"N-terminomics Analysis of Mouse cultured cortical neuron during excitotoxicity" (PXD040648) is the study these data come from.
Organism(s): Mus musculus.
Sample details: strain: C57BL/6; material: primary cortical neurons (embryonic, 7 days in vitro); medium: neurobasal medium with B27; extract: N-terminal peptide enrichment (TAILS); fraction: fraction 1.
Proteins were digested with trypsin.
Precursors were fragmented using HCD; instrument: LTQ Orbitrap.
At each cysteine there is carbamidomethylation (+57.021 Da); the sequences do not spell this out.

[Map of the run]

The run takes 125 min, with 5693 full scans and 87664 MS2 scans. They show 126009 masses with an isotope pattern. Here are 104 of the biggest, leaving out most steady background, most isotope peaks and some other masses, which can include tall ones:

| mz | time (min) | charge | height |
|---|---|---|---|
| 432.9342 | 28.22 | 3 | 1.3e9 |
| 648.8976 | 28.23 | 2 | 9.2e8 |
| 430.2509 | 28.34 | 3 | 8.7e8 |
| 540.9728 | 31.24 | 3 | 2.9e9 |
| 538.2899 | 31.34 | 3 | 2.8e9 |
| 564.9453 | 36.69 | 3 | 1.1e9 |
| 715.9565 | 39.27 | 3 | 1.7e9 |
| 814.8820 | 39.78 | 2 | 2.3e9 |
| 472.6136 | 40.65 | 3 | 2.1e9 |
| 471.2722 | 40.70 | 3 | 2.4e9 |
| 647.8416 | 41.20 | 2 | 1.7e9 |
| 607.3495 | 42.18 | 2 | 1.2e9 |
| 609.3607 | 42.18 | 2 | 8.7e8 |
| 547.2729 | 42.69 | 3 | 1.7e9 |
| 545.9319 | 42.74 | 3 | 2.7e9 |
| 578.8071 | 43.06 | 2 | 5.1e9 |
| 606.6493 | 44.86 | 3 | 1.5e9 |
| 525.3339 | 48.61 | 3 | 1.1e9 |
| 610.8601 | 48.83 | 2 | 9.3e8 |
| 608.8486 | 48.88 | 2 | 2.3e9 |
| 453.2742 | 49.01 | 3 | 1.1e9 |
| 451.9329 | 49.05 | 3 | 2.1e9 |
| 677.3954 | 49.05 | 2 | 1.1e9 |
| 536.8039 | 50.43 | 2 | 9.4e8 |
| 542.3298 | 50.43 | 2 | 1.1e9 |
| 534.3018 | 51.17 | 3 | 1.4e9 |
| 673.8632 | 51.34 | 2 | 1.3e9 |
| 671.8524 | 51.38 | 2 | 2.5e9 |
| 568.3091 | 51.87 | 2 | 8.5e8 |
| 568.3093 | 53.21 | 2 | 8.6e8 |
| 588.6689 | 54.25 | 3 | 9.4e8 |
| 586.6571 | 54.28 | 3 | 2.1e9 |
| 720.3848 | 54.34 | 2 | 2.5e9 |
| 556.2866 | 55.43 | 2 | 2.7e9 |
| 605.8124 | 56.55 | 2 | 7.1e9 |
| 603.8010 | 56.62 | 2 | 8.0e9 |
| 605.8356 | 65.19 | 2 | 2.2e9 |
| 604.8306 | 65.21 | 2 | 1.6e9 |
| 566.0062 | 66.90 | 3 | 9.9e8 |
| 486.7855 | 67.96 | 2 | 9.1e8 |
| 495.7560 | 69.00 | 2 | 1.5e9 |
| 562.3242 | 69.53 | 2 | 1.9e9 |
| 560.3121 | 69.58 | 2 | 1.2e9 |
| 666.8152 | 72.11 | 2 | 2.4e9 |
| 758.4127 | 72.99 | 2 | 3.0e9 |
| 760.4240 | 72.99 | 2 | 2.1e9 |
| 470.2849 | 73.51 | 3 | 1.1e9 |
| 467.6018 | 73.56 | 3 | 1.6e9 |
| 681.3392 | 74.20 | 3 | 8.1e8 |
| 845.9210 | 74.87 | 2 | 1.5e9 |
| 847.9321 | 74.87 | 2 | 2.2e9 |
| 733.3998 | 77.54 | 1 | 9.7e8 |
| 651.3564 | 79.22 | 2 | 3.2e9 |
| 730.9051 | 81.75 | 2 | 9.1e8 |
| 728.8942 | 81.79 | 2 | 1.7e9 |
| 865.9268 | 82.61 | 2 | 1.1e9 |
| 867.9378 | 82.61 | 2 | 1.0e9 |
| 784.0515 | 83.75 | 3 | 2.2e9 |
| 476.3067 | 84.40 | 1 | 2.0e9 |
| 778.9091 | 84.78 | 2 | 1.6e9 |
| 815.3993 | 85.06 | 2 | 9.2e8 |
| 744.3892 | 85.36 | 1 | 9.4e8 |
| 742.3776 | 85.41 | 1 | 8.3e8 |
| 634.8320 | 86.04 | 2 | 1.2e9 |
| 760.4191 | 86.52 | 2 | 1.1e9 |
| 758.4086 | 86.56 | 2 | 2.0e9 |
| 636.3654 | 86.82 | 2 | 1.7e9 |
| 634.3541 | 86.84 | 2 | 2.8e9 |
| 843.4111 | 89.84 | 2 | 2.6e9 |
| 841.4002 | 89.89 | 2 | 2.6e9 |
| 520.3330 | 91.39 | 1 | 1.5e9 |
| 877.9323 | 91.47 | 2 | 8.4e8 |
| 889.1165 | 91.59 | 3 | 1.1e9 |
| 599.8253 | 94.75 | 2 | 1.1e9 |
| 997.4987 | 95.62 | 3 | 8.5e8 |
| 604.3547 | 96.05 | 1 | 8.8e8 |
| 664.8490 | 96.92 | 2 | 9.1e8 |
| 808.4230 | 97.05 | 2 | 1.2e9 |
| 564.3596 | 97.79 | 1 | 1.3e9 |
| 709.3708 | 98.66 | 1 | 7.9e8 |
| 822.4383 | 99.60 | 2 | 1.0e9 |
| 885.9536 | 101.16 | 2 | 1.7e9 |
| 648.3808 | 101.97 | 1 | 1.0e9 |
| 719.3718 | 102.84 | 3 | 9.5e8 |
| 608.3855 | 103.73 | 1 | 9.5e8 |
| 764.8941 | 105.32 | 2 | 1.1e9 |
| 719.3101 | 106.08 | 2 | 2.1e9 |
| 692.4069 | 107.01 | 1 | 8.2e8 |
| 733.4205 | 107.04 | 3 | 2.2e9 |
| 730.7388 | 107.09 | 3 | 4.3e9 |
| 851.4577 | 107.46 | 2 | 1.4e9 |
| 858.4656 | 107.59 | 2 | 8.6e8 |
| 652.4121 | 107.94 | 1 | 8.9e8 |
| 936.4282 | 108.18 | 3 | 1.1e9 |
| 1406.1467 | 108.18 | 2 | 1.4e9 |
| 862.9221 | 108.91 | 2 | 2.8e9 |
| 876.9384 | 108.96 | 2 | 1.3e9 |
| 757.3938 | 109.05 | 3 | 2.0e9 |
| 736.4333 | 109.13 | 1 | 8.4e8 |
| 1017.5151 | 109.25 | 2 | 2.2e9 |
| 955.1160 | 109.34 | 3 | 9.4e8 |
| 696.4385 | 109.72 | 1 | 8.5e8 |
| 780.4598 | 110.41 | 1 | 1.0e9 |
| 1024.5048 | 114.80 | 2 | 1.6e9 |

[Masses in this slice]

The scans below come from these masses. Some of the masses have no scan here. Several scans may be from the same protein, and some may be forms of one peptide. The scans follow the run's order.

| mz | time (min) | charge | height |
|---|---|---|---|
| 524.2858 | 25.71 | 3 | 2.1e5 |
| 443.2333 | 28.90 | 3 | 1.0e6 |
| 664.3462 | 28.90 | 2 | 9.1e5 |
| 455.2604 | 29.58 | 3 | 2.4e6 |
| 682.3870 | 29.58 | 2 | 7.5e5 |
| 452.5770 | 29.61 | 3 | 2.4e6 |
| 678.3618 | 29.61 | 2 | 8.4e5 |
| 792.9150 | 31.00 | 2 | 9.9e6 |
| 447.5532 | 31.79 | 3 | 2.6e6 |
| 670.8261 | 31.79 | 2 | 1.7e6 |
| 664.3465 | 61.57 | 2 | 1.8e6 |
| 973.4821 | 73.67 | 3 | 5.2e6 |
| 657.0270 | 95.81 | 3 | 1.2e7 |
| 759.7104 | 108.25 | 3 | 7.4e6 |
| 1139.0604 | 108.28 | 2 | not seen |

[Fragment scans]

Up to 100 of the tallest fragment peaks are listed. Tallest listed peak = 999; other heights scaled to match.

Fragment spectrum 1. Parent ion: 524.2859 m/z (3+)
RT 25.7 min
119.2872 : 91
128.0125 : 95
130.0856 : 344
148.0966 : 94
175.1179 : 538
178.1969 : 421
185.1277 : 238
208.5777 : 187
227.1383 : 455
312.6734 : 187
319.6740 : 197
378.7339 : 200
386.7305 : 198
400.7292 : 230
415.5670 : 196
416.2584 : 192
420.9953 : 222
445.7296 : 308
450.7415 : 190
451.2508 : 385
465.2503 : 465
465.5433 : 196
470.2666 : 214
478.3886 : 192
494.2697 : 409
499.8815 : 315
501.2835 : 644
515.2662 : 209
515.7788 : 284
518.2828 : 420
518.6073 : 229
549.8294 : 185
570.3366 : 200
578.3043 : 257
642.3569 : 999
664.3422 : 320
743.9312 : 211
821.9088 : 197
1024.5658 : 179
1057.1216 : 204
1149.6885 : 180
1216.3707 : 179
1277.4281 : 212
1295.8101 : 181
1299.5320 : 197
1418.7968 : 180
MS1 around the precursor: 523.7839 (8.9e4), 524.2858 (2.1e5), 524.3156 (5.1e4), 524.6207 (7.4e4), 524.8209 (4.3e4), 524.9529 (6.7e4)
Candidates:
- SK[Dimethyl]SESPK[Dimethyl]EPEQLR (confidence 90%)
From: Heterogeneous nuclear ribonucleoprotein A1 (Hnrnpa1, P49312)
Peak annotations: 175.1179 y1 +R; 416.2584 y3 +QL; 642.3569 y5 +PE; 1024.5658 y8 +PK[Dimethyl]E; 664.3422 y11^2 +SES; 400.7292 b7^2; 465.2503 b8^2 +E; 578.3043 b10^2 +PE; 312.6734 y5-H2O^2; 227.1383 b2-NH3; 518.2828 parent-H2O^3; 518.6073 parent-NH3^3

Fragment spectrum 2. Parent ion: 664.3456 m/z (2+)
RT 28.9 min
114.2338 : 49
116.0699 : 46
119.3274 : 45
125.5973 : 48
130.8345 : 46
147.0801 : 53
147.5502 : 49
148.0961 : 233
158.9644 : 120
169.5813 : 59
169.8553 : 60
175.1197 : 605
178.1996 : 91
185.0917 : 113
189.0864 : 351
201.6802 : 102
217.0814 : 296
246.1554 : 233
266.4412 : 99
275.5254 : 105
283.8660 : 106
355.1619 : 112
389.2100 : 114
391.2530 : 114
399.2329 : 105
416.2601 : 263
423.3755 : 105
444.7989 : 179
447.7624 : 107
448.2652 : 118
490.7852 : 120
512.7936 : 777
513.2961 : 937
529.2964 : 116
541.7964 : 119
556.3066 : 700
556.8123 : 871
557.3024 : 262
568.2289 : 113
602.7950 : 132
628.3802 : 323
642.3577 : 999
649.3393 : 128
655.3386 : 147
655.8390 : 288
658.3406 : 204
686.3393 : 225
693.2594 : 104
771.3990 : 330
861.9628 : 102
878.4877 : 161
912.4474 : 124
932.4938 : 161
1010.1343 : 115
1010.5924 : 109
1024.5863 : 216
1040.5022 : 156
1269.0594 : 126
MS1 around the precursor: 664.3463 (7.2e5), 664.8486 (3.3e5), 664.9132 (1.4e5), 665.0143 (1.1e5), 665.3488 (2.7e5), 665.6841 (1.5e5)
Compared with scan 1, the neutral mass is about 243.16 Da lighter. The peaks in common include scan 1's y1, y3, y5 and y8.
Candidates:
- SESPK[Dimethyl]EPEQLR (confidence 90%)
From: Heterogeneous nuclear ribonucleoprotein A1 (Hnrnpa1, P49312)
Peak annotations: 175.1197 y1 +R; 416.2601 y3 +QL; 642.3577 y5 +PE; 771.3990 y6 +E; 1024.5863 y8 +PK[Dimethyl]; 512.7936 y8^2; 556.3066 y9^2 +S; 217.0814 b2 +SE; 557.3024 b5 +SPK[Dimethyl]; 686.3393 b6 +E; 912.4474 b8 +PE; 1040.5022 b9 +Q; 399.2329 y3-NH3; 189.0864 a2; 529.2964 a5; 658.3406 a6; 655.3386 parent-H2O^2; 655.8390 parent-NH3^2; 185.0917 internal-SP; 355.1619 internal-PEQ; 513.2961 y8^2 iso1; 556.8123 y9^2 iso1

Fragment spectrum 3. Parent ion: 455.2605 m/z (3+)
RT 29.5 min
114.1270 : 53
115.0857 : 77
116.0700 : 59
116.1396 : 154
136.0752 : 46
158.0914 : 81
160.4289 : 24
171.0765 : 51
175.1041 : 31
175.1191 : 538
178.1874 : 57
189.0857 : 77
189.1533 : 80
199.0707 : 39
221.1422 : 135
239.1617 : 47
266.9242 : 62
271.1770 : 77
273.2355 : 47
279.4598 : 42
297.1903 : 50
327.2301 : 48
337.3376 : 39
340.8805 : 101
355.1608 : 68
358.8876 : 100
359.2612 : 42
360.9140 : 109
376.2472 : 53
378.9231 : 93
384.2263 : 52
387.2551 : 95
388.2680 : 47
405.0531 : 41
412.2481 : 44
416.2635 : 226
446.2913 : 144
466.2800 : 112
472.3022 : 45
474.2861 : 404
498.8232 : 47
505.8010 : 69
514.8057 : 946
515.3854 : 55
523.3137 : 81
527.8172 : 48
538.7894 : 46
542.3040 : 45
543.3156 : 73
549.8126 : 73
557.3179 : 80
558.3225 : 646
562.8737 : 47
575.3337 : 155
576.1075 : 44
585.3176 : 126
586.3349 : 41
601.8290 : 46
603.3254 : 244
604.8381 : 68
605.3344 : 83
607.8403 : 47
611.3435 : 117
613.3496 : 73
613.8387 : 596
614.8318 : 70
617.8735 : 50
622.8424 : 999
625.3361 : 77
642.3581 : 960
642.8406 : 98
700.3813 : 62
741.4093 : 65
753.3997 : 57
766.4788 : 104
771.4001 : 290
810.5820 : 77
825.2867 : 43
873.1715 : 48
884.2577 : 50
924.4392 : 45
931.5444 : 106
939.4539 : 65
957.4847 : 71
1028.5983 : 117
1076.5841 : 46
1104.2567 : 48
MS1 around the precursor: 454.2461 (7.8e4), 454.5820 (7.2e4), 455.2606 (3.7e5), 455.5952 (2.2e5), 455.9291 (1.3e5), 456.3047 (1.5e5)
Relative to scan 2, the neutral mass is about 36.08 Da heavier. Recurring here: scan 2's y1, y3, y5 and y6.
Candidates:
- [Dimethyl:2H(4)]-SESPK[Dimethyl:2H(4)]EPEQLR (confidence 90%)
From: Heterogeneous nuclear ribonucleoprotein A1 (Hnrnpa1, P49312)
Peak annotations: 175.1191 y1 +R; 416.2635 y3 +QL; 642.3581 y5 +PE; 771.4001 y6 +E; 931.5444 y7 +K[Dimethyl:2H(4)]; 466.2800 y7^2; 1028.5983 y8 +P; 514.8057 y8^2; 558.3225 y9^2 +S; 622.8424 y10^2 +E; 297.1903 b5^2; 538.7894 b9^2; 158.0914 y1-NH3; 271.1770 y2-NH3; 625.3361 y5-NH3; 505.8010 y8-H2O^2; 549.8126 y9-NH3^2; 613.8387 y10-H2O^2; 221.1422 a2; 355.1608 internal-PEQ; 387.2551 internal-PK[Dimethyl:2H(4)]E; 474.2861 internal-ESPK[Dimethyl:2H(4)]; 613.3496 internal-PK[Dimethyl:2H(4)]EPE; 741.4093 internal-PK[Dimethyl:2H(4)]EPEQ

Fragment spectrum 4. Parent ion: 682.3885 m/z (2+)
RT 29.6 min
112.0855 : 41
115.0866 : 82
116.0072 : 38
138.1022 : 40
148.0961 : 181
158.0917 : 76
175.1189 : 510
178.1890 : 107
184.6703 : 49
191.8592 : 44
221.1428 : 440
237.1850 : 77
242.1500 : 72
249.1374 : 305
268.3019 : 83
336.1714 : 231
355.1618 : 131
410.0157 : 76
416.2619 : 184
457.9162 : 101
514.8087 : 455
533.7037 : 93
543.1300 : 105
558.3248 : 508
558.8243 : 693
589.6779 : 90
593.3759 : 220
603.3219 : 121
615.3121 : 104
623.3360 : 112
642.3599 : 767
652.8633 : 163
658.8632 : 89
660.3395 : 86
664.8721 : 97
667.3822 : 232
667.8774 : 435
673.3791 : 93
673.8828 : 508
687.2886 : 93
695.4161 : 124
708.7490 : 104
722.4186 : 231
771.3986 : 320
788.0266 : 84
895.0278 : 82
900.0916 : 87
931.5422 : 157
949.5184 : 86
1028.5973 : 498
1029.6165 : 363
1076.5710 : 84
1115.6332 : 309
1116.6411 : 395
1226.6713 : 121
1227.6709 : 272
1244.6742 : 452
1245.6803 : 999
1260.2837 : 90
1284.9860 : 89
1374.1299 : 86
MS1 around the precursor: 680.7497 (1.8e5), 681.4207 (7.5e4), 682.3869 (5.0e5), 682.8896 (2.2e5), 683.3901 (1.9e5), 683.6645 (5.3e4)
The same neutral mass as scan 3, in a different charge state and at about the same time. Recurring here: scan 3's y1, y3, y5, y6, y7, y8, y8^2 and y9^2.
Candidates:
- [Dimethyl:2H(4)]-SESPK[Dimethyl:2H(4)]EPEQLR (confidence 90%)
From: Heterogeneous nuclear ribonucleoprotein A1 (Hnrnpa1, P49312)
Peak annotations: 175.1189 y1 +R; 416.2619 y3 +QL; 642.3599 y5 +PE; 771.3986 y6 +E; 931.5422 y7 +K[Dimethyl:2H(4)]; 1028.5973 y8 +P; 514.8087 y8^2; 1115.6332 y9 +S; 558.3248 y9^2; 1244.6742 y10 +E; 249.1374 b2 +[Dimethyl:2H(4)]-SE; 336.1714 b3 +S; 593.3759 b5 +PK[Dimethyl:2H(4)]; 722.4186 b6 +E; 1076.5710 b9 +PEQ; 158.0917 y1-NH3; 1226.6713 y10-H2O; 1227.6709 y10-NH3; 221.1428 a2; 673.3791 parent-H2O^2; 673.8828 parent-NH3^2; 242.1500 internal-QL; 355.1618 internal-PEQ; 112.0855 Imm-R-NH3; 558.8243 y9^2 iso1; 1116.6411 y9 iso1

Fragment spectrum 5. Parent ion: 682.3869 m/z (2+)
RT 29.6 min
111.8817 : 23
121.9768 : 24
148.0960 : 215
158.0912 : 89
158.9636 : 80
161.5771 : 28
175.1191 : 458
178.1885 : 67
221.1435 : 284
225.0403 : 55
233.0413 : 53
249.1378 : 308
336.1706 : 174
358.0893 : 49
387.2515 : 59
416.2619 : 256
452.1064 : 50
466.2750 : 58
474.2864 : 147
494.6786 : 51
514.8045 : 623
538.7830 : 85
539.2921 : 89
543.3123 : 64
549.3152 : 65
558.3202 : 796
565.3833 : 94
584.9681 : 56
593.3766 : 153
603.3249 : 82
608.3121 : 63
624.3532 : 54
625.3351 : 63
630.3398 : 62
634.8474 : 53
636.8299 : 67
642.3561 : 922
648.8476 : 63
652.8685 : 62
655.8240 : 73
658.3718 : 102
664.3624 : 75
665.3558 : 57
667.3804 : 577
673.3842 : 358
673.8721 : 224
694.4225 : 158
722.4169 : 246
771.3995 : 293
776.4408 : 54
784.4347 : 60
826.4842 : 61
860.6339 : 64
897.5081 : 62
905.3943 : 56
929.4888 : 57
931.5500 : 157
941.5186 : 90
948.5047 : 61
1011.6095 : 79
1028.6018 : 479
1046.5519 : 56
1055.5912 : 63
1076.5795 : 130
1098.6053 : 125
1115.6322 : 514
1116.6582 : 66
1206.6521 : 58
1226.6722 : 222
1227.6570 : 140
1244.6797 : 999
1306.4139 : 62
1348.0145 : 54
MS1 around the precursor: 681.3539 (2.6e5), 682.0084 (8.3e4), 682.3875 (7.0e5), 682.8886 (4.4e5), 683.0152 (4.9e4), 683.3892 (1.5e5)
The same neutral mass as scan 3, in a different charge state and at about the same time. Shared peaks include scan 3's y3, y5, y6, y7, y7^2, y8, y8^2 and y9^2.
Candidates:
- [Dimethyl:2H(4)]-SESPK[Dimethyl:2H(4)]EPEQLR (confidence 90%)
From: Heterogeneous nuclear ribonucleoprotein A1 (Hnrnpa1, P49312)
Peak annotations: 175.1191 y1 +R; 416.2619 y3 +QL; 642.3561 y5 +PE; 771.3995 y6 +E; 931.5500 y7 +K[Dimethyl:2H(4)]; 466.2750 y7^2; 1028.6018 y8 +P; 514.8045 y8^2; 1115.6322 y9 +S; 558.3202 y9^2; 1244.6797 y10 +E; 249.1378 b2 +[Dimethyl:2H(4)]-SE; 336.1706 b3 +S; 593.3766 b5 +PK[Dimethyl:2H(4)]; 722.4169 b6 +E; 948.5047 b8 +PE; 1076.5795 b9 +Q; 538.7830 b9^2; 158.0912 y1-NH3; 624.3532 y5-H2O; 625.3351 y5-NH3; 1098.6053 y9-NH3; 549.3152 y9-H2O^2; 1226.6722 y10-H2O; 1227.6570 y10-NH3; 221.1435 a2; 565.3833 a5; 694.4225 a6; 673.3842 parent-H2O^2; 673.8721 parent-NH3^2; 387.2515 internal-PK[Dimethyl:2H(4)]E; 474.2864 internal-ESPK[Dimethyl:2H(4)]

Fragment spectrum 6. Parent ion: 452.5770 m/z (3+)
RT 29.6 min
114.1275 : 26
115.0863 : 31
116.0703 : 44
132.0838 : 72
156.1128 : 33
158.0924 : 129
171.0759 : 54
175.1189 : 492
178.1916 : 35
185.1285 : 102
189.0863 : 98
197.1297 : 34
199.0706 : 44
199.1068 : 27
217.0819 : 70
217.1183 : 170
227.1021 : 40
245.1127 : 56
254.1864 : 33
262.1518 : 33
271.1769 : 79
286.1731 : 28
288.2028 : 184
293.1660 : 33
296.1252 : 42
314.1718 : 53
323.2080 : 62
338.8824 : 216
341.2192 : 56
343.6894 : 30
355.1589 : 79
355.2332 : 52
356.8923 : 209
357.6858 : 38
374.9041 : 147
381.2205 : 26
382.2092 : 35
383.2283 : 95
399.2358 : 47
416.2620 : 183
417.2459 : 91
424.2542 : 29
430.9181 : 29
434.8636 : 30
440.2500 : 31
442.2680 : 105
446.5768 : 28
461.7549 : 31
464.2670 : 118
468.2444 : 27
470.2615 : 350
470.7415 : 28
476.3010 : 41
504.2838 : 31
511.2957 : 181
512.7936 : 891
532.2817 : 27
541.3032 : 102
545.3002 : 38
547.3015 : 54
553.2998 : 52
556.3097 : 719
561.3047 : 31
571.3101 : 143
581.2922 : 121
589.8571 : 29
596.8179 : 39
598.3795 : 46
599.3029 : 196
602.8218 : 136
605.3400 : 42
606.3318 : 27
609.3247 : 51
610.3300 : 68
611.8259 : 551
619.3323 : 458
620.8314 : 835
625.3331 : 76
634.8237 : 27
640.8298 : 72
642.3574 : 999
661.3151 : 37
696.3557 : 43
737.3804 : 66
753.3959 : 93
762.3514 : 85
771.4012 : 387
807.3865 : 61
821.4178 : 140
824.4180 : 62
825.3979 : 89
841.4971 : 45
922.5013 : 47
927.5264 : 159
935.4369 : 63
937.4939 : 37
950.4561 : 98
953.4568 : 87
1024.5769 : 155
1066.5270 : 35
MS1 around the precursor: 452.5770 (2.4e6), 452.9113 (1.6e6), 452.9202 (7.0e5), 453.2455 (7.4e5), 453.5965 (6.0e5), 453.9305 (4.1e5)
Relative to scan 2, this peptide measures about 28.03 Da heavier. Recurring here: that scan's y1, y3, y5, y6, y8, y8^2 and y9^2. Moved by the same mass: that scan's b2 to 245.1127.
Candidates:
- [Dimethyl]-SESPK[Dimethyl]EPEQLR (confidence 90%)
From: Heterogeneous nuclear ribonucleoprotein A1 (Hnrnpa1, P49312)
Peak annotations: 175.1189 y1 +R; 288.2028 y2 +L; 416.2620 y3 +Q; 545.3002 y4 +E; 642.3574 y5 +P; 771.4012 y6 +E; 927.5264 y7 +K[Dimethyl]; 464.2670 y7^2; 1024.5769 y8 +P; 512.7936 y8^2; 556.3097 y9^2 +S; 620.8314 y10^2 +E; 116.0703 b1 +[Dimethyl]-S; 245.1127 b2 +E; 293.1660 b5^2 +SPK[Dimethyl]; 357.6858 b6^2 +E; 158.0924 y1-NH3; 271.1769 y2-NH3; 399.2358 y3-NH3; 625.3331 y5-NH3; 753.3959 y6-H2O; 504.2838 y8-NH3^2; 547.3015 y9-H2O^2; 611.8259 y10-H2O^2; 227.1021 b2-H2O; 696.3557 b6-H2O; 217.1183 a2; 446.5768 parent-H2O^3; 189.0863 internal-ES-CO; 199.0706 internal-ES-H2O; 217.0819 internal-ES; 254.1864 internal-PK[Dimethyl]; 323.2080 internal-SPK[Dimethyl]-H2O; 341.2192 internal-SPK[Dimethyl]; 355.1589 internal-PEQ; 383.2283 internal-PK[Dimethyl]E; 468.2444 internal-PEQL; 470.2615 internal-ESPK[Dimethyl]; 609.3247 internal-PK[Dimethyl]EPE; 737.3804 internal-PK[Dimethyl]EPEQ

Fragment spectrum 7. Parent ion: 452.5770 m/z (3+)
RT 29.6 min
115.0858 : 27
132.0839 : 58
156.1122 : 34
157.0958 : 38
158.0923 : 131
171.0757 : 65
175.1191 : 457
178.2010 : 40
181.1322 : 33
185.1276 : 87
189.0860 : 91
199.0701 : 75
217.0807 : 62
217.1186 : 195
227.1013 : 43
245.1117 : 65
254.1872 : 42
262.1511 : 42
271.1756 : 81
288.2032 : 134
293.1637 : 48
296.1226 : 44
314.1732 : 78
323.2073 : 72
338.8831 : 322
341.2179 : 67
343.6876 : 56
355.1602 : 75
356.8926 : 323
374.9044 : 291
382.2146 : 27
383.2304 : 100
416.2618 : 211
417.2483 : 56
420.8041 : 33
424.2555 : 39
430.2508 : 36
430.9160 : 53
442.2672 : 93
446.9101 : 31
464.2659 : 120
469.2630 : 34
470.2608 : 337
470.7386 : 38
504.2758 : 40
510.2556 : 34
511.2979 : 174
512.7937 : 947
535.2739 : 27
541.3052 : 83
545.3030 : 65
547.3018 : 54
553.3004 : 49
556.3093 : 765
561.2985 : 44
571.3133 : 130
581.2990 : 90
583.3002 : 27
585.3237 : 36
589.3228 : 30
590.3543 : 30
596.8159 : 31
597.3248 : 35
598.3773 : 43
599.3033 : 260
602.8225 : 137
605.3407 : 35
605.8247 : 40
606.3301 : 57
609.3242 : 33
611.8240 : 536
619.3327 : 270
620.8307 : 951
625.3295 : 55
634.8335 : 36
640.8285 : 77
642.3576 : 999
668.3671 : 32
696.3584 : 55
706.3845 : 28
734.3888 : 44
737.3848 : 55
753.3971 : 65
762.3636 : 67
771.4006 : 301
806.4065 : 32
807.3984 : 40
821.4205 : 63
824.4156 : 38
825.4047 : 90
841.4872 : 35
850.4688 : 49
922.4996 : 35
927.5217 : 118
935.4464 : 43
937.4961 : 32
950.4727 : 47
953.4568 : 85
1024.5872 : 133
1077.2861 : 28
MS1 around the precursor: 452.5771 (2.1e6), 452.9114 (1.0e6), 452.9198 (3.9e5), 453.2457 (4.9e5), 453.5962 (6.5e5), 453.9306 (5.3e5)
Same precursor as scan 6 and at about the same time. The peaks in common include that scan's y5, y6, y7, y7^2, y8, y8^2, y9^2 and y10^2.
Candidates:
- [Dimethyl]-SESPK[Dimethyl]EPEQLR (confidence 90%)
From: Heterogeneous nuclear ribonucleoprotein A1 (Hnrnpa1, P49312)
Peak annotations: 175.1191 y1 +R; 288.2032 y2 +L; 416.2618 y3 +Q; 545.3030 y4 +E; 642.3576 y5 +P; 771.4006 y6 +E; 927.5217 y7 +K[Dimethyl]; 464.2659 y7^2; 1024.5872 y8 +P; 512.7937 y8^2; 556.3093 y9^2 +S; 620.8307 y10^2 +E; 245.1117 b2 +[Dimethyl]-SE; 585.3237 b5 +SPK[Dimethyl]; 293.1637 b5^2; 470.7386 b8^2 +EPE; 158.0923 y1-NH3; 271.1756 y2-NH3; 625.3295 y5-NH3; 504.2758 y8-NH3^2; 547.3018 y9-H2O^2; 611.8240 y10-H2O^2; 227.1013 b2-H2O; 696.3584 b6-H2O; 217.1186 a2; 189.0860 internal-ES-CO; 199.0701 internal-ES-H2O; 217.0807 internal-ES; 254.1872 internal-PK[Dimethyl]; 323.2073 internal-SPK[Dimethyl]-H2O; 341.2179 internal-SPK[Dimethyl]; 355.1602 internal-PEQ; 383.2304 internal-PK[Dimethyl]E; 470.2608 internal-ESPK[Dimethyl]; 609.3242 internal-PK[Dimethyl]EPE; 737.3848 internal-PK[Dimethyl]EPEQ

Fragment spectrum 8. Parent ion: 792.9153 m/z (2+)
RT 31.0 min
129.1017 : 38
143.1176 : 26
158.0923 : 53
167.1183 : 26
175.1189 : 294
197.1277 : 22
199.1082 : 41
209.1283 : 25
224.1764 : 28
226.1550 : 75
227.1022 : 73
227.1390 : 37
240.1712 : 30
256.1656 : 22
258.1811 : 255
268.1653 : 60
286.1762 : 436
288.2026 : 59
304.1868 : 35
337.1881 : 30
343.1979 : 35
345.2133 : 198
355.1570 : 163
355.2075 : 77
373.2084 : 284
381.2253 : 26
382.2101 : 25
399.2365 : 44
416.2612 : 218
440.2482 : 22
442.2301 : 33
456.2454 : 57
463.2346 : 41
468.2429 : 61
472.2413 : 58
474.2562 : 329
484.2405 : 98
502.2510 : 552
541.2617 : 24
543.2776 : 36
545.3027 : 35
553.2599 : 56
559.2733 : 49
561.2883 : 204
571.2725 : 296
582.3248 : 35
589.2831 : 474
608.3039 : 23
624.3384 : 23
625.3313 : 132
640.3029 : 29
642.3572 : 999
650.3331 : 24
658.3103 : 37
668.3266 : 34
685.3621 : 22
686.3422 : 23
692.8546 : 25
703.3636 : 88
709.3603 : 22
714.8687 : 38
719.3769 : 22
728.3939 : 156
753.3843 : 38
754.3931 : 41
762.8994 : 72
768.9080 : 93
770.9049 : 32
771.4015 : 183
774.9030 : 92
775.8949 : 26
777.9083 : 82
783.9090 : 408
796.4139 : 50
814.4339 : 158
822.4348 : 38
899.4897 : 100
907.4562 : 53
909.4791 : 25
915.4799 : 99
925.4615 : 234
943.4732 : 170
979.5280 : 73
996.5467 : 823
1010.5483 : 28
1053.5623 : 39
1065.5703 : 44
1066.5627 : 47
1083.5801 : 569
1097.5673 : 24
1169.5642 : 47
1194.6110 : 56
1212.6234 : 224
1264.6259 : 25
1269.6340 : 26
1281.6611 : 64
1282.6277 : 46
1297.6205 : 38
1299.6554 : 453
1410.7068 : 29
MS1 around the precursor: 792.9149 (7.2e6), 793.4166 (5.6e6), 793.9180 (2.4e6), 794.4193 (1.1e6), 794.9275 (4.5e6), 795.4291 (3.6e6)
Compared with scan 1, the neutral mass is about 13.98 Da heavier. Recurring here: scan 1's y1, y3 and y5. Shifted by that mass, divided by the ion's charge: that scan's b8^2 to 472.2413.
Candidates:
- SK[Butyryl]SESPKEPEQLR (confidence 75%)
From: Heterogeneous nuclear ribonucleoprotein A1 (Hnrnpa1, P49312), if the peptide is right
Peak annotations: 175.1189 y1 +R; 288.2026 y2 +L; 416.2612 y3 +Q; 545.3027 y4 +E; 642.3572 y5 +P; 771.4015 y6 +E; 899.4897 y7 +K; 996.5467 y8 +P; 1083.5801 y9 +S; 1212.6234 y10 +E; 1299.6554 y11 +S; 650.3331 y11^2; 286.1762 b2 +SK[Butyryl]; 373.2084 b3 +S; 502.2510 b4 +E; 589.2831 b5 +S; 686.3422 b6 +P; 814.4339 b7 +K; 943.4732 b8 +E; 472.2413 b8^2; 1169.5642 b10 +PE; 1297.6205 b11 +Q; 1410.7068 b12 +L; 158.0923 y1-NH3; 399.2365 y3-NH3; 625.3313 y5-NH3; 753.3843 y6-H2O; 979.5280 y8-NH3; 1065.5703 y9-H2O; 1066.5627 y9-NH3; 1194.6110 y10-H2O; 1282.6277 y11-NH3; 268.1653 b2-H2O; 484.2405 b4-H2O; 571.2725 b5-H2O; 668.3266 b6-H2O; 796.4139 b7-H2O; 925.4615 b8-H2O; 463.2346 b8-H2O^2; 258.1811 a2; 345.2133 a3; 474.2562 a4; 561.2883 a5; 915.4799 a8; 1269.6340 a11; 783.9090 parent-H2O^2; 199.1082 internal-EP-CO; 226.1550 internal-PK; 227.1022 internal-EP; 442.2301 internal-ESPK; 468.2429 internal-PEQL

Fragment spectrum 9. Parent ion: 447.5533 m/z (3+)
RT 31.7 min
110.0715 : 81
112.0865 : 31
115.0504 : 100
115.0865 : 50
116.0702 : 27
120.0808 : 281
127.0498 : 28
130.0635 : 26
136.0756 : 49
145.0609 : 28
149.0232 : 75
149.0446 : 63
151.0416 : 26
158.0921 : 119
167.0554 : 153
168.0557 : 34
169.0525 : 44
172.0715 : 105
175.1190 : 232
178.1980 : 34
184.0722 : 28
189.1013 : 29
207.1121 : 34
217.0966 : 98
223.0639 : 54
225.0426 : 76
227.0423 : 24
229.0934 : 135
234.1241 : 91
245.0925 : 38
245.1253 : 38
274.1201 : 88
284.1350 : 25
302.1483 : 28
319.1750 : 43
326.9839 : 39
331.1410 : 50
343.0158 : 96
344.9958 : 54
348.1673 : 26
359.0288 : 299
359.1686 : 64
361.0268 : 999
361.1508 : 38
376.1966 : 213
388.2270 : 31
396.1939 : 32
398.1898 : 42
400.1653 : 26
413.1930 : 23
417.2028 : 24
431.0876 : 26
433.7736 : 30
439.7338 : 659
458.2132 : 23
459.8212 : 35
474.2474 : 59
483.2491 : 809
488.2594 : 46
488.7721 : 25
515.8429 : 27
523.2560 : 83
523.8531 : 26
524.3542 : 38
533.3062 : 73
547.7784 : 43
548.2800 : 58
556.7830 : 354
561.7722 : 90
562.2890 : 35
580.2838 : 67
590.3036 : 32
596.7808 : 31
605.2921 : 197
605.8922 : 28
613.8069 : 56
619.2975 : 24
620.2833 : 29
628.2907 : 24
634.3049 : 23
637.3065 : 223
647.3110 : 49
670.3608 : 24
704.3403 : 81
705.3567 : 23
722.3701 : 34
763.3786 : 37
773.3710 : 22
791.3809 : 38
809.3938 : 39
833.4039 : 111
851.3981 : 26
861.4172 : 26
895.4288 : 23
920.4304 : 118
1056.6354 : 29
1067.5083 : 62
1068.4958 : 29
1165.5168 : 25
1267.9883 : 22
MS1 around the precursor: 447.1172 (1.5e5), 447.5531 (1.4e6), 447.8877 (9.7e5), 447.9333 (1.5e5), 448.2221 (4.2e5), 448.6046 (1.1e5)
Candidates:
- GGNFSGR[Dimethyl]GGFGGSR (confidence 85%)
From: Heterogeneous nuclear ribonucleoprotein A1 (Hnrnpa1, P49312)
Peak annotations: 175.1190 y1 +R; 319.1750 y3 +GS; 376.1966 y4 +G; 580.2838 y6 +GF; 637.3065 y7 +G; 439.7338 y9^2 +GR[Dimethyl]; 483.2491 y10^2 +S; 556.7830 y11^2 +F; 613.8069 y12^2 +N; 115.0504 b2 +GG; 229.0934 b3 +N; 158.0921 y1-NH3; 245.1253 y2-NH3; 302.1483 y3-NH3; 359.1686 y4-NH3; 619.2975 y7-H2O; 620.2833 y7-NH3; 474.2474 y10-H2O^2; 547.7784 y11-H2O^2; 605.2921 y12-NH3^2; 127.0498 internal-SG-H2O; 145.0609 internal-SG; 172.0715 internal-GN; 112.0865 Imm-R-NH3; 120.0808 Imm-F; 548.2800 y11-H2O^2 iso1

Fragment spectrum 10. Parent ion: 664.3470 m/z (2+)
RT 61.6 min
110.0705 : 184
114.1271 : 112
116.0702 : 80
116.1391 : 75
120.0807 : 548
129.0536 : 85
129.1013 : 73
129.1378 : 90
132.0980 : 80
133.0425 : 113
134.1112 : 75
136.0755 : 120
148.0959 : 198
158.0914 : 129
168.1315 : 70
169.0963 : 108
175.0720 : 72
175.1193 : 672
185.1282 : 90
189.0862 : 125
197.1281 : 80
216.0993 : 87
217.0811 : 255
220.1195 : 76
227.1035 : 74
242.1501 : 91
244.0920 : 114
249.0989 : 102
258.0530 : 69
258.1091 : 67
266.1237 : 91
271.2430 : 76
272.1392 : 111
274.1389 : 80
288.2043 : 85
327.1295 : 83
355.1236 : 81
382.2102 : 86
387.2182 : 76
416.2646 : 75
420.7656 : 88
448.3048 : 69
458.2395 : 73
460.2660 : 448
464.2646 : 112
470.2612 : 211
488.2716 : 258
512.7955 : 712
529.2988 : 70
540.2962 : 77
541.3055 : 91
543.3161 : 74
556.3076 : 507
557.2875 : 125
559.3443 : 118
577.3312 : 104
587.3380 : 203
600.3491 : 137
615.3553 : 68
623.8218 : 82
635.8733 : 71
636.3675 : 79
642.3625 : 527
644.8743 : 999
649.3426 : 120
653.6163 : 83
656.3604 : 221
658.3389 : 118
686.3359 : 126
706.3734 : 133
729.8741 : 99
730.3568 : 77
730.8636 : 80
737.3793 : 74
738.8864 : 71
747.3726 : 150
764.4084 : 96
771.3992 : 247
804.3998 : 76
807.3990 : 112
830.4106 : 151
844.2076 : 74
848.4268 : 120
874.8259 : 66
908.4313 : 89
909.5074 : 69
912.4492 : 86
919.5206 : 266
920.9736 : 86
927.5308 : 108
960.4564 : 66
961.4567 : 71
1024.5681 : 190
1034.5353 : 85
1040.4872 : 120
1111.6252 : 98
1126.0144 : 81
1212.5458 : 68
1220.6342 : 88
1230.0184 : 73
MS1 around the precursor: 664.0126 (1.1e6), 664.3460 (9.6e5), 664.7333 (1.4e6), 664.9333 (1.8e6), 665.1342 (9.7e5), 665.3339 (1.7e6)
Same precursor as scan 2, but 33 min later. Shared peaks include scan 2's b9, y1, y3, y5, y6, y8, y8^2 and y9^2.
Candidates:
- SESPK[Dimethyl]EPEQLR (confidence 90%)
From: Heterogeneous nuclear ribonucleoprotein A1 (Hnrnpa1, P49312)
Peak annotations: 175.1193 y1 +R; 288.2043 y2 +L; 416.2646 y3 +Q; 642.3625 y5 +PE; 771.3992 y6 +E; 927.5308 y7 +K[Dimethyl]; 464.2646 y7^2; 1024.5681 y8 +P; 512.7955 y8^2; 1111.6252 y9 +S; 556.3076 y9^2; 217.0811 b2 +SE; 557.2875 b5 +SPK[Dimethyl]; 686.3359 b6 +E; 1040.4872 b9 +PEQ; 158.0914 y1-NH3; 909.5074 y7-H2O; 189.0862 a2; 529.2988 a5; 658.3389 a6; 470.2612 internal-ESPK[Dimethyl]; 737.3793 internal-PK[Dimethyl]EPEQ

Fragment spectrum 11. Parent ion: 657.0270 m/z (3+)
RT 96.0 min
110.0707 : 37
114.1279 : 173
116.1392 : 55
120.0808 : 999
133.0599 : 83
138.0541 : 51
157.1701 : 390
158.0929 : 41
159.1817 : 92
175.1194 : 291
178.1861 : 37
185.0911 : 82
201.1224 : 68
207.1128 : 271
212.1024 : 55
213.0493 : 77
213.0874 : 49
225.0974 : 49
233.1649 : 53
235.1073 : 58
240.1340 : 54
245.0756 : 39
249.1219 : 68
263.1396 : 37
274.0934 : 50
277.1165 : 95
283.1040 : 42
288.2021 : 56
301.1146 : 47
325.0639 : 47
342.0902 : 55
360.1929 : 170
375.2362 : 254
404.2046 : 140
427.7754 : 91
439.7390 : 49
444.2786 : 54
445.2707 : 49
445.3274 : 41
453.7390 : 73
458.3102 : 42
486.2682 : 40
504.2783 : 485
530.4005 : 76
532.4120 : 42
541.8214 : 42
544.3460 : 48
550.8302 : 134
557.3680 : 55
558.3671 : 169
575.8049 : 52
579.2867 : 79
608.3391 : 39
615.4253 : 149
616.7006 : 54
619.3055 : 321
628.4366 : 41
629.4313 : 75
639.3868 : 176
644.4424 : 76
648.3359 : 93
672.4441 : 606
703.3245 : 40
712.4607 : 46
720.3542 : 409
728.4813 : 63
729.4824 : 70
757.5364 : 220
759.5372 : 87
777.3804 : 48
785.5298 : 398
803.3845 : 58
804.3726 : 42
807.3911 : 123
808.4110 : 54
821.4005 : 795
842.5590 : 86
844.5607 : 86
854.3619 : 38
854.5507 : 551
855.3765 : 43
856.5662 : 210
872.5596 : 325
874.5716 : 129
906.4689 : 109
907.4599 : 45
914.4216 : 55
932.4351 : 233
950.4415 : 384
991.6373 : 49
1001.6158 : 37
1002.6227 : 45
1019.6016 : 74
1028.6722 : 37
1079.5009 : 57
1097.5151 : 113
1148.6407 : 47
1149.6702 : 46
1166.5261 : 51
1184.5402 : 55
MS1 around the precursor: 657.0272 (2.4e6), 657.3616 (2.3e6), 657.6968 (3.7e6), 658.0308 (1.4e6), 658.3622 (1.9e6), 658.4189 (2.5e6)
Candidates:
- [Dimethyl]-K[Dimethyl]LFIGGLSFETTDESLR (confidence 90%)
From: Heterogeneous nuclear ribonucleoprotein A1 (Hnrnpa1, P49312)
Peak annotations: 175.1194 y1 +R; 288.2021 y2 +L; 375.2362 y3 +S; 504.2783 y4 +E; 619.3055 y5 +D; 720.3542 y6 +T; 821.4005 y7 +T; 950.4415 y8 +E; 1097.5151 y9 +F; 1184.5402 y10 +S; 615.4253 b5; 672.4441 b6 +G; 785.5298 b7 +L; 872.5596 b8 +S; 158.0929 y1-NH3; 486.2682 y4-H2O; 703.3245 y6-NH3; 803.3845 y7-H2O; 804.3726 y7-NH3; 932.4351 y8-H2O; 1079.5009 y9-H2O; 1166.5261 y10-H2O; 854.5507 b8-H2O; 427.7754 b8-H2O^2; 1001.6158 b9-H2O; 157.1701 a1; 757.5364 a7; 844.5607 a8; 201.1224 internal-LS; 207.1128 internal-SF-CO; 235.1073 internal-SF; 245.0756 internal-DE; 249.1219 internal-FE-CO; 277.1165 internal-FE; 120.0808 Imm-F; 1002.6227 b9-H2O iso1

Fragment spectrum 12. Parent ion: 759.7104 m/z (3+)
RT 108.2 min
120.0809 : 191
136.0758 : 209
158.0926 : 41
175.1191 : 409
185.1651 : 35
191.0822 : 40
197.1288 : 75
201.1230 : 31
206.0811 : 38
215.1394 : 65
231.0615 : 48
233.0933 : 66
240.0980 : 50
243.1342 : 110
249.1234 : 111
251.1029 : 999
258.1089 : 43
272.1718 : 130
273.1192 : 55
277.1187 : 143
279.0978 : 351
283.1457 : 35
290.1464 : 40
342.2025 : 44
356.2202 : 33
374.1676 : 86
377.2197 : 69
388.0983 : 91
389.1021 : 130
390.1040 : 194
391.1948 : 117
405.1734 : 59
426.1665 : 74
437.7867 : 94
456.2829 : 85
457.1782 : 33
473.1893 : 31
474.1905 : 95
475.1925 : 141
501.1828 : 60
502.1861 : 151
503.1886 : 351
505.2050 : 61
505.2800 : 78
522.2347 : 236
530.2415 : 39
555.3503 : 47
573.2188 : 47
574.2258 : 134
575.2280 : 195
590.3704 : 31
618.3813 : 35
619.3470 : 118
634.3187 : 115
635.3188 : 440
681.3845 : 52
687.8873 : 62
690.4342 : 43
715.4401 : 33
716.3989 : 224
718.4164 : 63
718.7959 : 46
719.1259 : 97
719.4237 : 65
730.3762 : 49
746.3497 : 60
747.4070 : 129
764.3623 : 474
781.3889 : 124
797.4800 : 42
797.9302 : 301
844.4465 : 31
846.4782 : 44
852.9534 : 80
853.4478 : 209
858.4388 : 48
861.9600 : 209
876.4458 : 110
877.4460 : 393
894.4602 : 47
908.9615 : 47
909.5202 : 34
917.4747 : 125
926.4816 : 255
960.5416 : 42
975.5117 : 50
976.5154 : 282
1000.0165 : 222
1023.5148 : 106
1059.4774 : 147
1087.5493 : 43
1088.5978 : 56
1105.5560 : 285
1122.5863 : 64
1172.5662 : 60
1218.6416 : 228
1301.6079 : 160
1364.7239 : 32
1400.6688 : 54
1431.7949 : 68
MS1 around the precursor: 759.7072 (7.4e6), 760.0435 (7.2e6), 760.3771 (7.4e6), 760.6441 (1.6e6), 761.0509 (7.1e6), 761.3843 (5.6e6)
Candidates:
- DYFEQYGK[Dimethyl]IEVIEIMTDR (confidence 90%)
From: Heterogeneous nuclear ribonucleoprotein A1 (Hnrnpa1, P49312)
Peak annotations: 175.1191 y1 +R; 290.1464 y2 +D; 391.1948 y3 +T; 522.2347 y4 +M; 635.3188 y5 +I; 764.3623 y6 +E; 877.4460 y7 +I; 976.5154 y8 +V; 1105.5560 y9 +E; 1218.6416 y10 +I; 687.8873 y11^2 +K[Dimethyl]; 1431.7949 y12 +G; 716.3989 y12^2; 797.9302 y13^2 +Y; 861.9600 y14^2 +Q; 926.4816 y15^2 +E; 1000.0165 y16^2 +F; 279.0978 b2 +DY; 426.1665 b3 +F; 1059.4774 b8; 530.2415 b8^2; 1172.5662 b9 +I; 1301.6079 b10 +E; 1400.6688 b11 +V; 158.0926 y1-NH3; 273.1192 y2-NH3; 374.1676 y3-NH3; 505.2050 y4-NH3; 746.3497 y6-H2O; 1087.5493 y9-H2O; 852.9534 y14-H2O^2; 853.4478 y14-NH3^2; 917.4747 y15-H2O^2; 251.1029 a2; 215.1394 internal-IE-CO; 240.0980 internal-EQ-H2O; 243.1342 internal-IE; 249.1234 internal-FE-CO; 258.1089 internal-EQ; 277.1187 internal-FE; 342.2025 internal-IEV; 356.2202 internal-IEI; 377.2197 internal-YGK[Dimethyl]; 456.2829 internal-GK[Dimethyl]IE; 505.2800 internal-QYGK[Dimethyl]; 120.0809 Imm-F; 136.0758 Imm-Y

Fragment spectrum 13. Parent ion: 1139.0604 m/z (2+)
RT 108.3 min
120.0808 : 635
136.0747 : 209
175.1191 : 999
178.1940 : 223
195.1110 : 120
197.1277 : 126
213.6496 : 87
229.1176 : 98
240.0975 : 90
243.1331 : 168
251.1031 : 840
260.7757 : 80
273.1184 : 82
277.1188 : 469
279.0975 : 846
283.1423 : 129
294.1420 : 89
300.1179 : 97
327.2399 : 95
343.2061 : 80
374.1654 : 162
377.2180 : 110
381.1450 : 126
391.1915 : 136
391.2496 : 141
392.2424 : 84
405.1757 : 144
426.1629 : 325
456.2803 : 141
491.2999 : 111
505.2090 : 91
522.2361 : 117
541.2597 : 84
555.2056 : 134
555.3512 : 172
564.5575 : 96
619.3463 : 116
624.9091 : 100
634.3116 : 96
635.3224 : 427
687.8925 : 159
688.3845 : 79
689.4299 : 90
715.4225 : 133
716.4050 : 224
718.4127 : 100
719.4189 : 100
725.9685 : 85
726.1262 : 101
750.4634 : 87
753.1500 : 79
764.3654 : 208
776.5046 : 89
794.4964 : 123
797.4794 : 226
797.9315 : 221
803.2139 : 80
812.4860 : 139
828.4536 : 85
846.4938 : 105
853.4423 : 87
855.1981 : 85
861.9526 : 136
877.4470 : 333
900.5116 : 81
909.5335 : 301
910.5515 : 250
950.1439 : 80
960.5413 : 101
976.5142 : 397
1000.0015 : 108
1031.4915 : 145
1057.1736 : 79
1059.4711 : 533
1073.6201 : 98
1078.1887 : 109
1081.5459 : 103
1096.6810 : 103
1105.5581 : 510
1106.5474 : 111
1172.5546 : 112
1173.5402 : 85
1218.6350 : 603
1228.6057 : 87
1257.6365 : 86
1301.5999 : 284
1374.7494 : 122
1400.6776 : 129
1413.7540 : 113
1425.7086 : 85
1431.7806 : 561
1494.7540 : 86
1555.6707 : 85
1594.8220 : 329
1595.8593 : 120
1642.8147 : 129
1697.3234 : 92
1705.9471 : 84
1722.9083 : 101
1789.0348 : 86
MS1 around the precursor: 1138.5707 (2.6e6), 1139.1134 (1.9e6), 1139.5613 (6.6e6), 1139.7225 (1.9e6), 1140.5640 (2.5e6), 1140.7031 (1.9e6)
Same neutral mass as scan 12, in a different charge state and at about the same time. The peaks in common include scan 12's y9, y10, y11^2, y12, y12^2, y13^2, y14^2 and y16^2.
Candidates:
- DYFEQYGK[Dimethyl]IEVIEIMTDR (confidence 90%)
From: Heterogeneous nuclear ribonucleoprotein A1 (Hnrnpa1, P49312)
Peak annotations: 175.1191 y1 +R; 391.1915 y3 +TD; 522.2361 y4 +M; 635.3224 y5 +I; 764.3654 y6 +E; 877.4470 y7 +I; 976.5142 y8 +V; 1105.5581 y9 +E; 1218.6350 y10 +I; 1374.7494 y11 +K[Dimethyl]; 687.8925 y11^2; 1431.7806 y12 +G; 716.4050 y12^2; 1594.8220 y13 +Y; 797.9315 y13^2; 1722.9083 y14 +Q; 861.9526 y14^2; 1000.0015 y16^2 +FE; 1081.5459 y17^2 +Y; 279.0975 b2 +DY; 426.1629 b3 +F; 555.2056 b4 +E; 1059.4711 b8; 1172.5546 b9 +I; 1301.5999 b10 +E; 1400.6776 b11 +V; 1642.8147 b13 +IE; 273.1184 y2-NH3; 374.1654 y3-NH3; 505.2090 y4-NH3; 1413.7540 y12-H2O; 853.4423 y14-NH3^2; 251.1031 a2; 229.1176 internal-EV; 243.1331 internal-IE; 277.1188 internal-FE; 327.2399 internal-GK[Dimethyl]I; 377.2180 internal-YGK[Dimethyl]; 405.1757 internal-FEQ; 456.2803 internal-GK[Dimethyl]IE; 120.0808 Imm-F; 136.0747 Imm-Y

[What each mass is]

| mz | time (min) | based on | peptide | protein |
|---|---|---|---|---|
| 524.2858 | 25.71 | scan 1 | SK[Dimethyl]SESPK[Dimethyl]EPEQLR | Hnrnpa1 |
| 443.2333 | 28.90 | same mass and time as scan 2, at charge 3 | SESPK[Dimethyl]EPEQLR | Hnrnpa1 |
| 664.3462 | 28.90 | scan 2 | SESPK[Dimethyl]EPEQLR | Hnrnpa1 |
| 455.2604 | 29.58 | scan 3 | [Dimethyl:2H(4)]-SESPK[Dimethyl:2H(4)]EPEQLR | Hnrnpa1 |
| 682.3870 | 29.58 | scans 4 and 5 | [Dimethyl:2H(4)]-SESPK[Dimethyl:2H(4)]EPEQLR | Hnrnpa1 |
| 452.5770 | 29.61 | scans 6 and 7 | [Dimethyl]-SESPK[Dimethyl]EPEQLR | Hnrnpa1 |
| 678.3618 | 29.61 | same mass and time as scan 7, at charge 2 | [Dimethyl]-SESPK[Dimethyl]EPEQLR | Hnrnpa1 |
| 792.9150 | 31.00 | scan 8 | SK[Butyryl]SESPKEPEQLR (uncertain) | Hnrnpa1, if the peptide is right |
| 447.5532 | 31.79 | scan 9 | GGNFSGR[Dimethyl]GGFGGSR | Hnrnpa1 |
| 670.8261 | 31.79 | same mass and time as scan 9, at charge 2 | GGNFSGR[Dimethyl]GGFGGSR | Hnrnpa1 |
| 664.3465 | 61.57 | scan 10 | SESPK[Dimethyl]EPEQLR | Hnrnpa1 |
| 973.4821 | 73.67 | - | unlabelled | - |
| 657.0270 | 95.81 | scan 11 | [Dimethyl]-K[Dimethyl]LFIGGLSFETTDESLR | Hnrnpa1 |
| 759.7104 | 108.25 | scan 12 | DYFEQYGK[Dimethyl]IEVIEIMTDR | Hnrnpa1 |
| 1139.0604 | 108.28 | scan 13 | DYFEQYGK[Dimethyl]IEVIEIMTDR | Hnrnpa1 |

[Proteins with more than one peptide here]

- Scans 1, 2, 3, 4, 5, 6, 7, 9, 10, 11, 12 and 13: 5 peptides of Heterogeneous nuclear ribonucleoprotein A1 (Hnrnpa1, P49312). These scans cover residues 2-31, 123-140 and 219-232 of its 320 residues. Scan 8 may belong here too.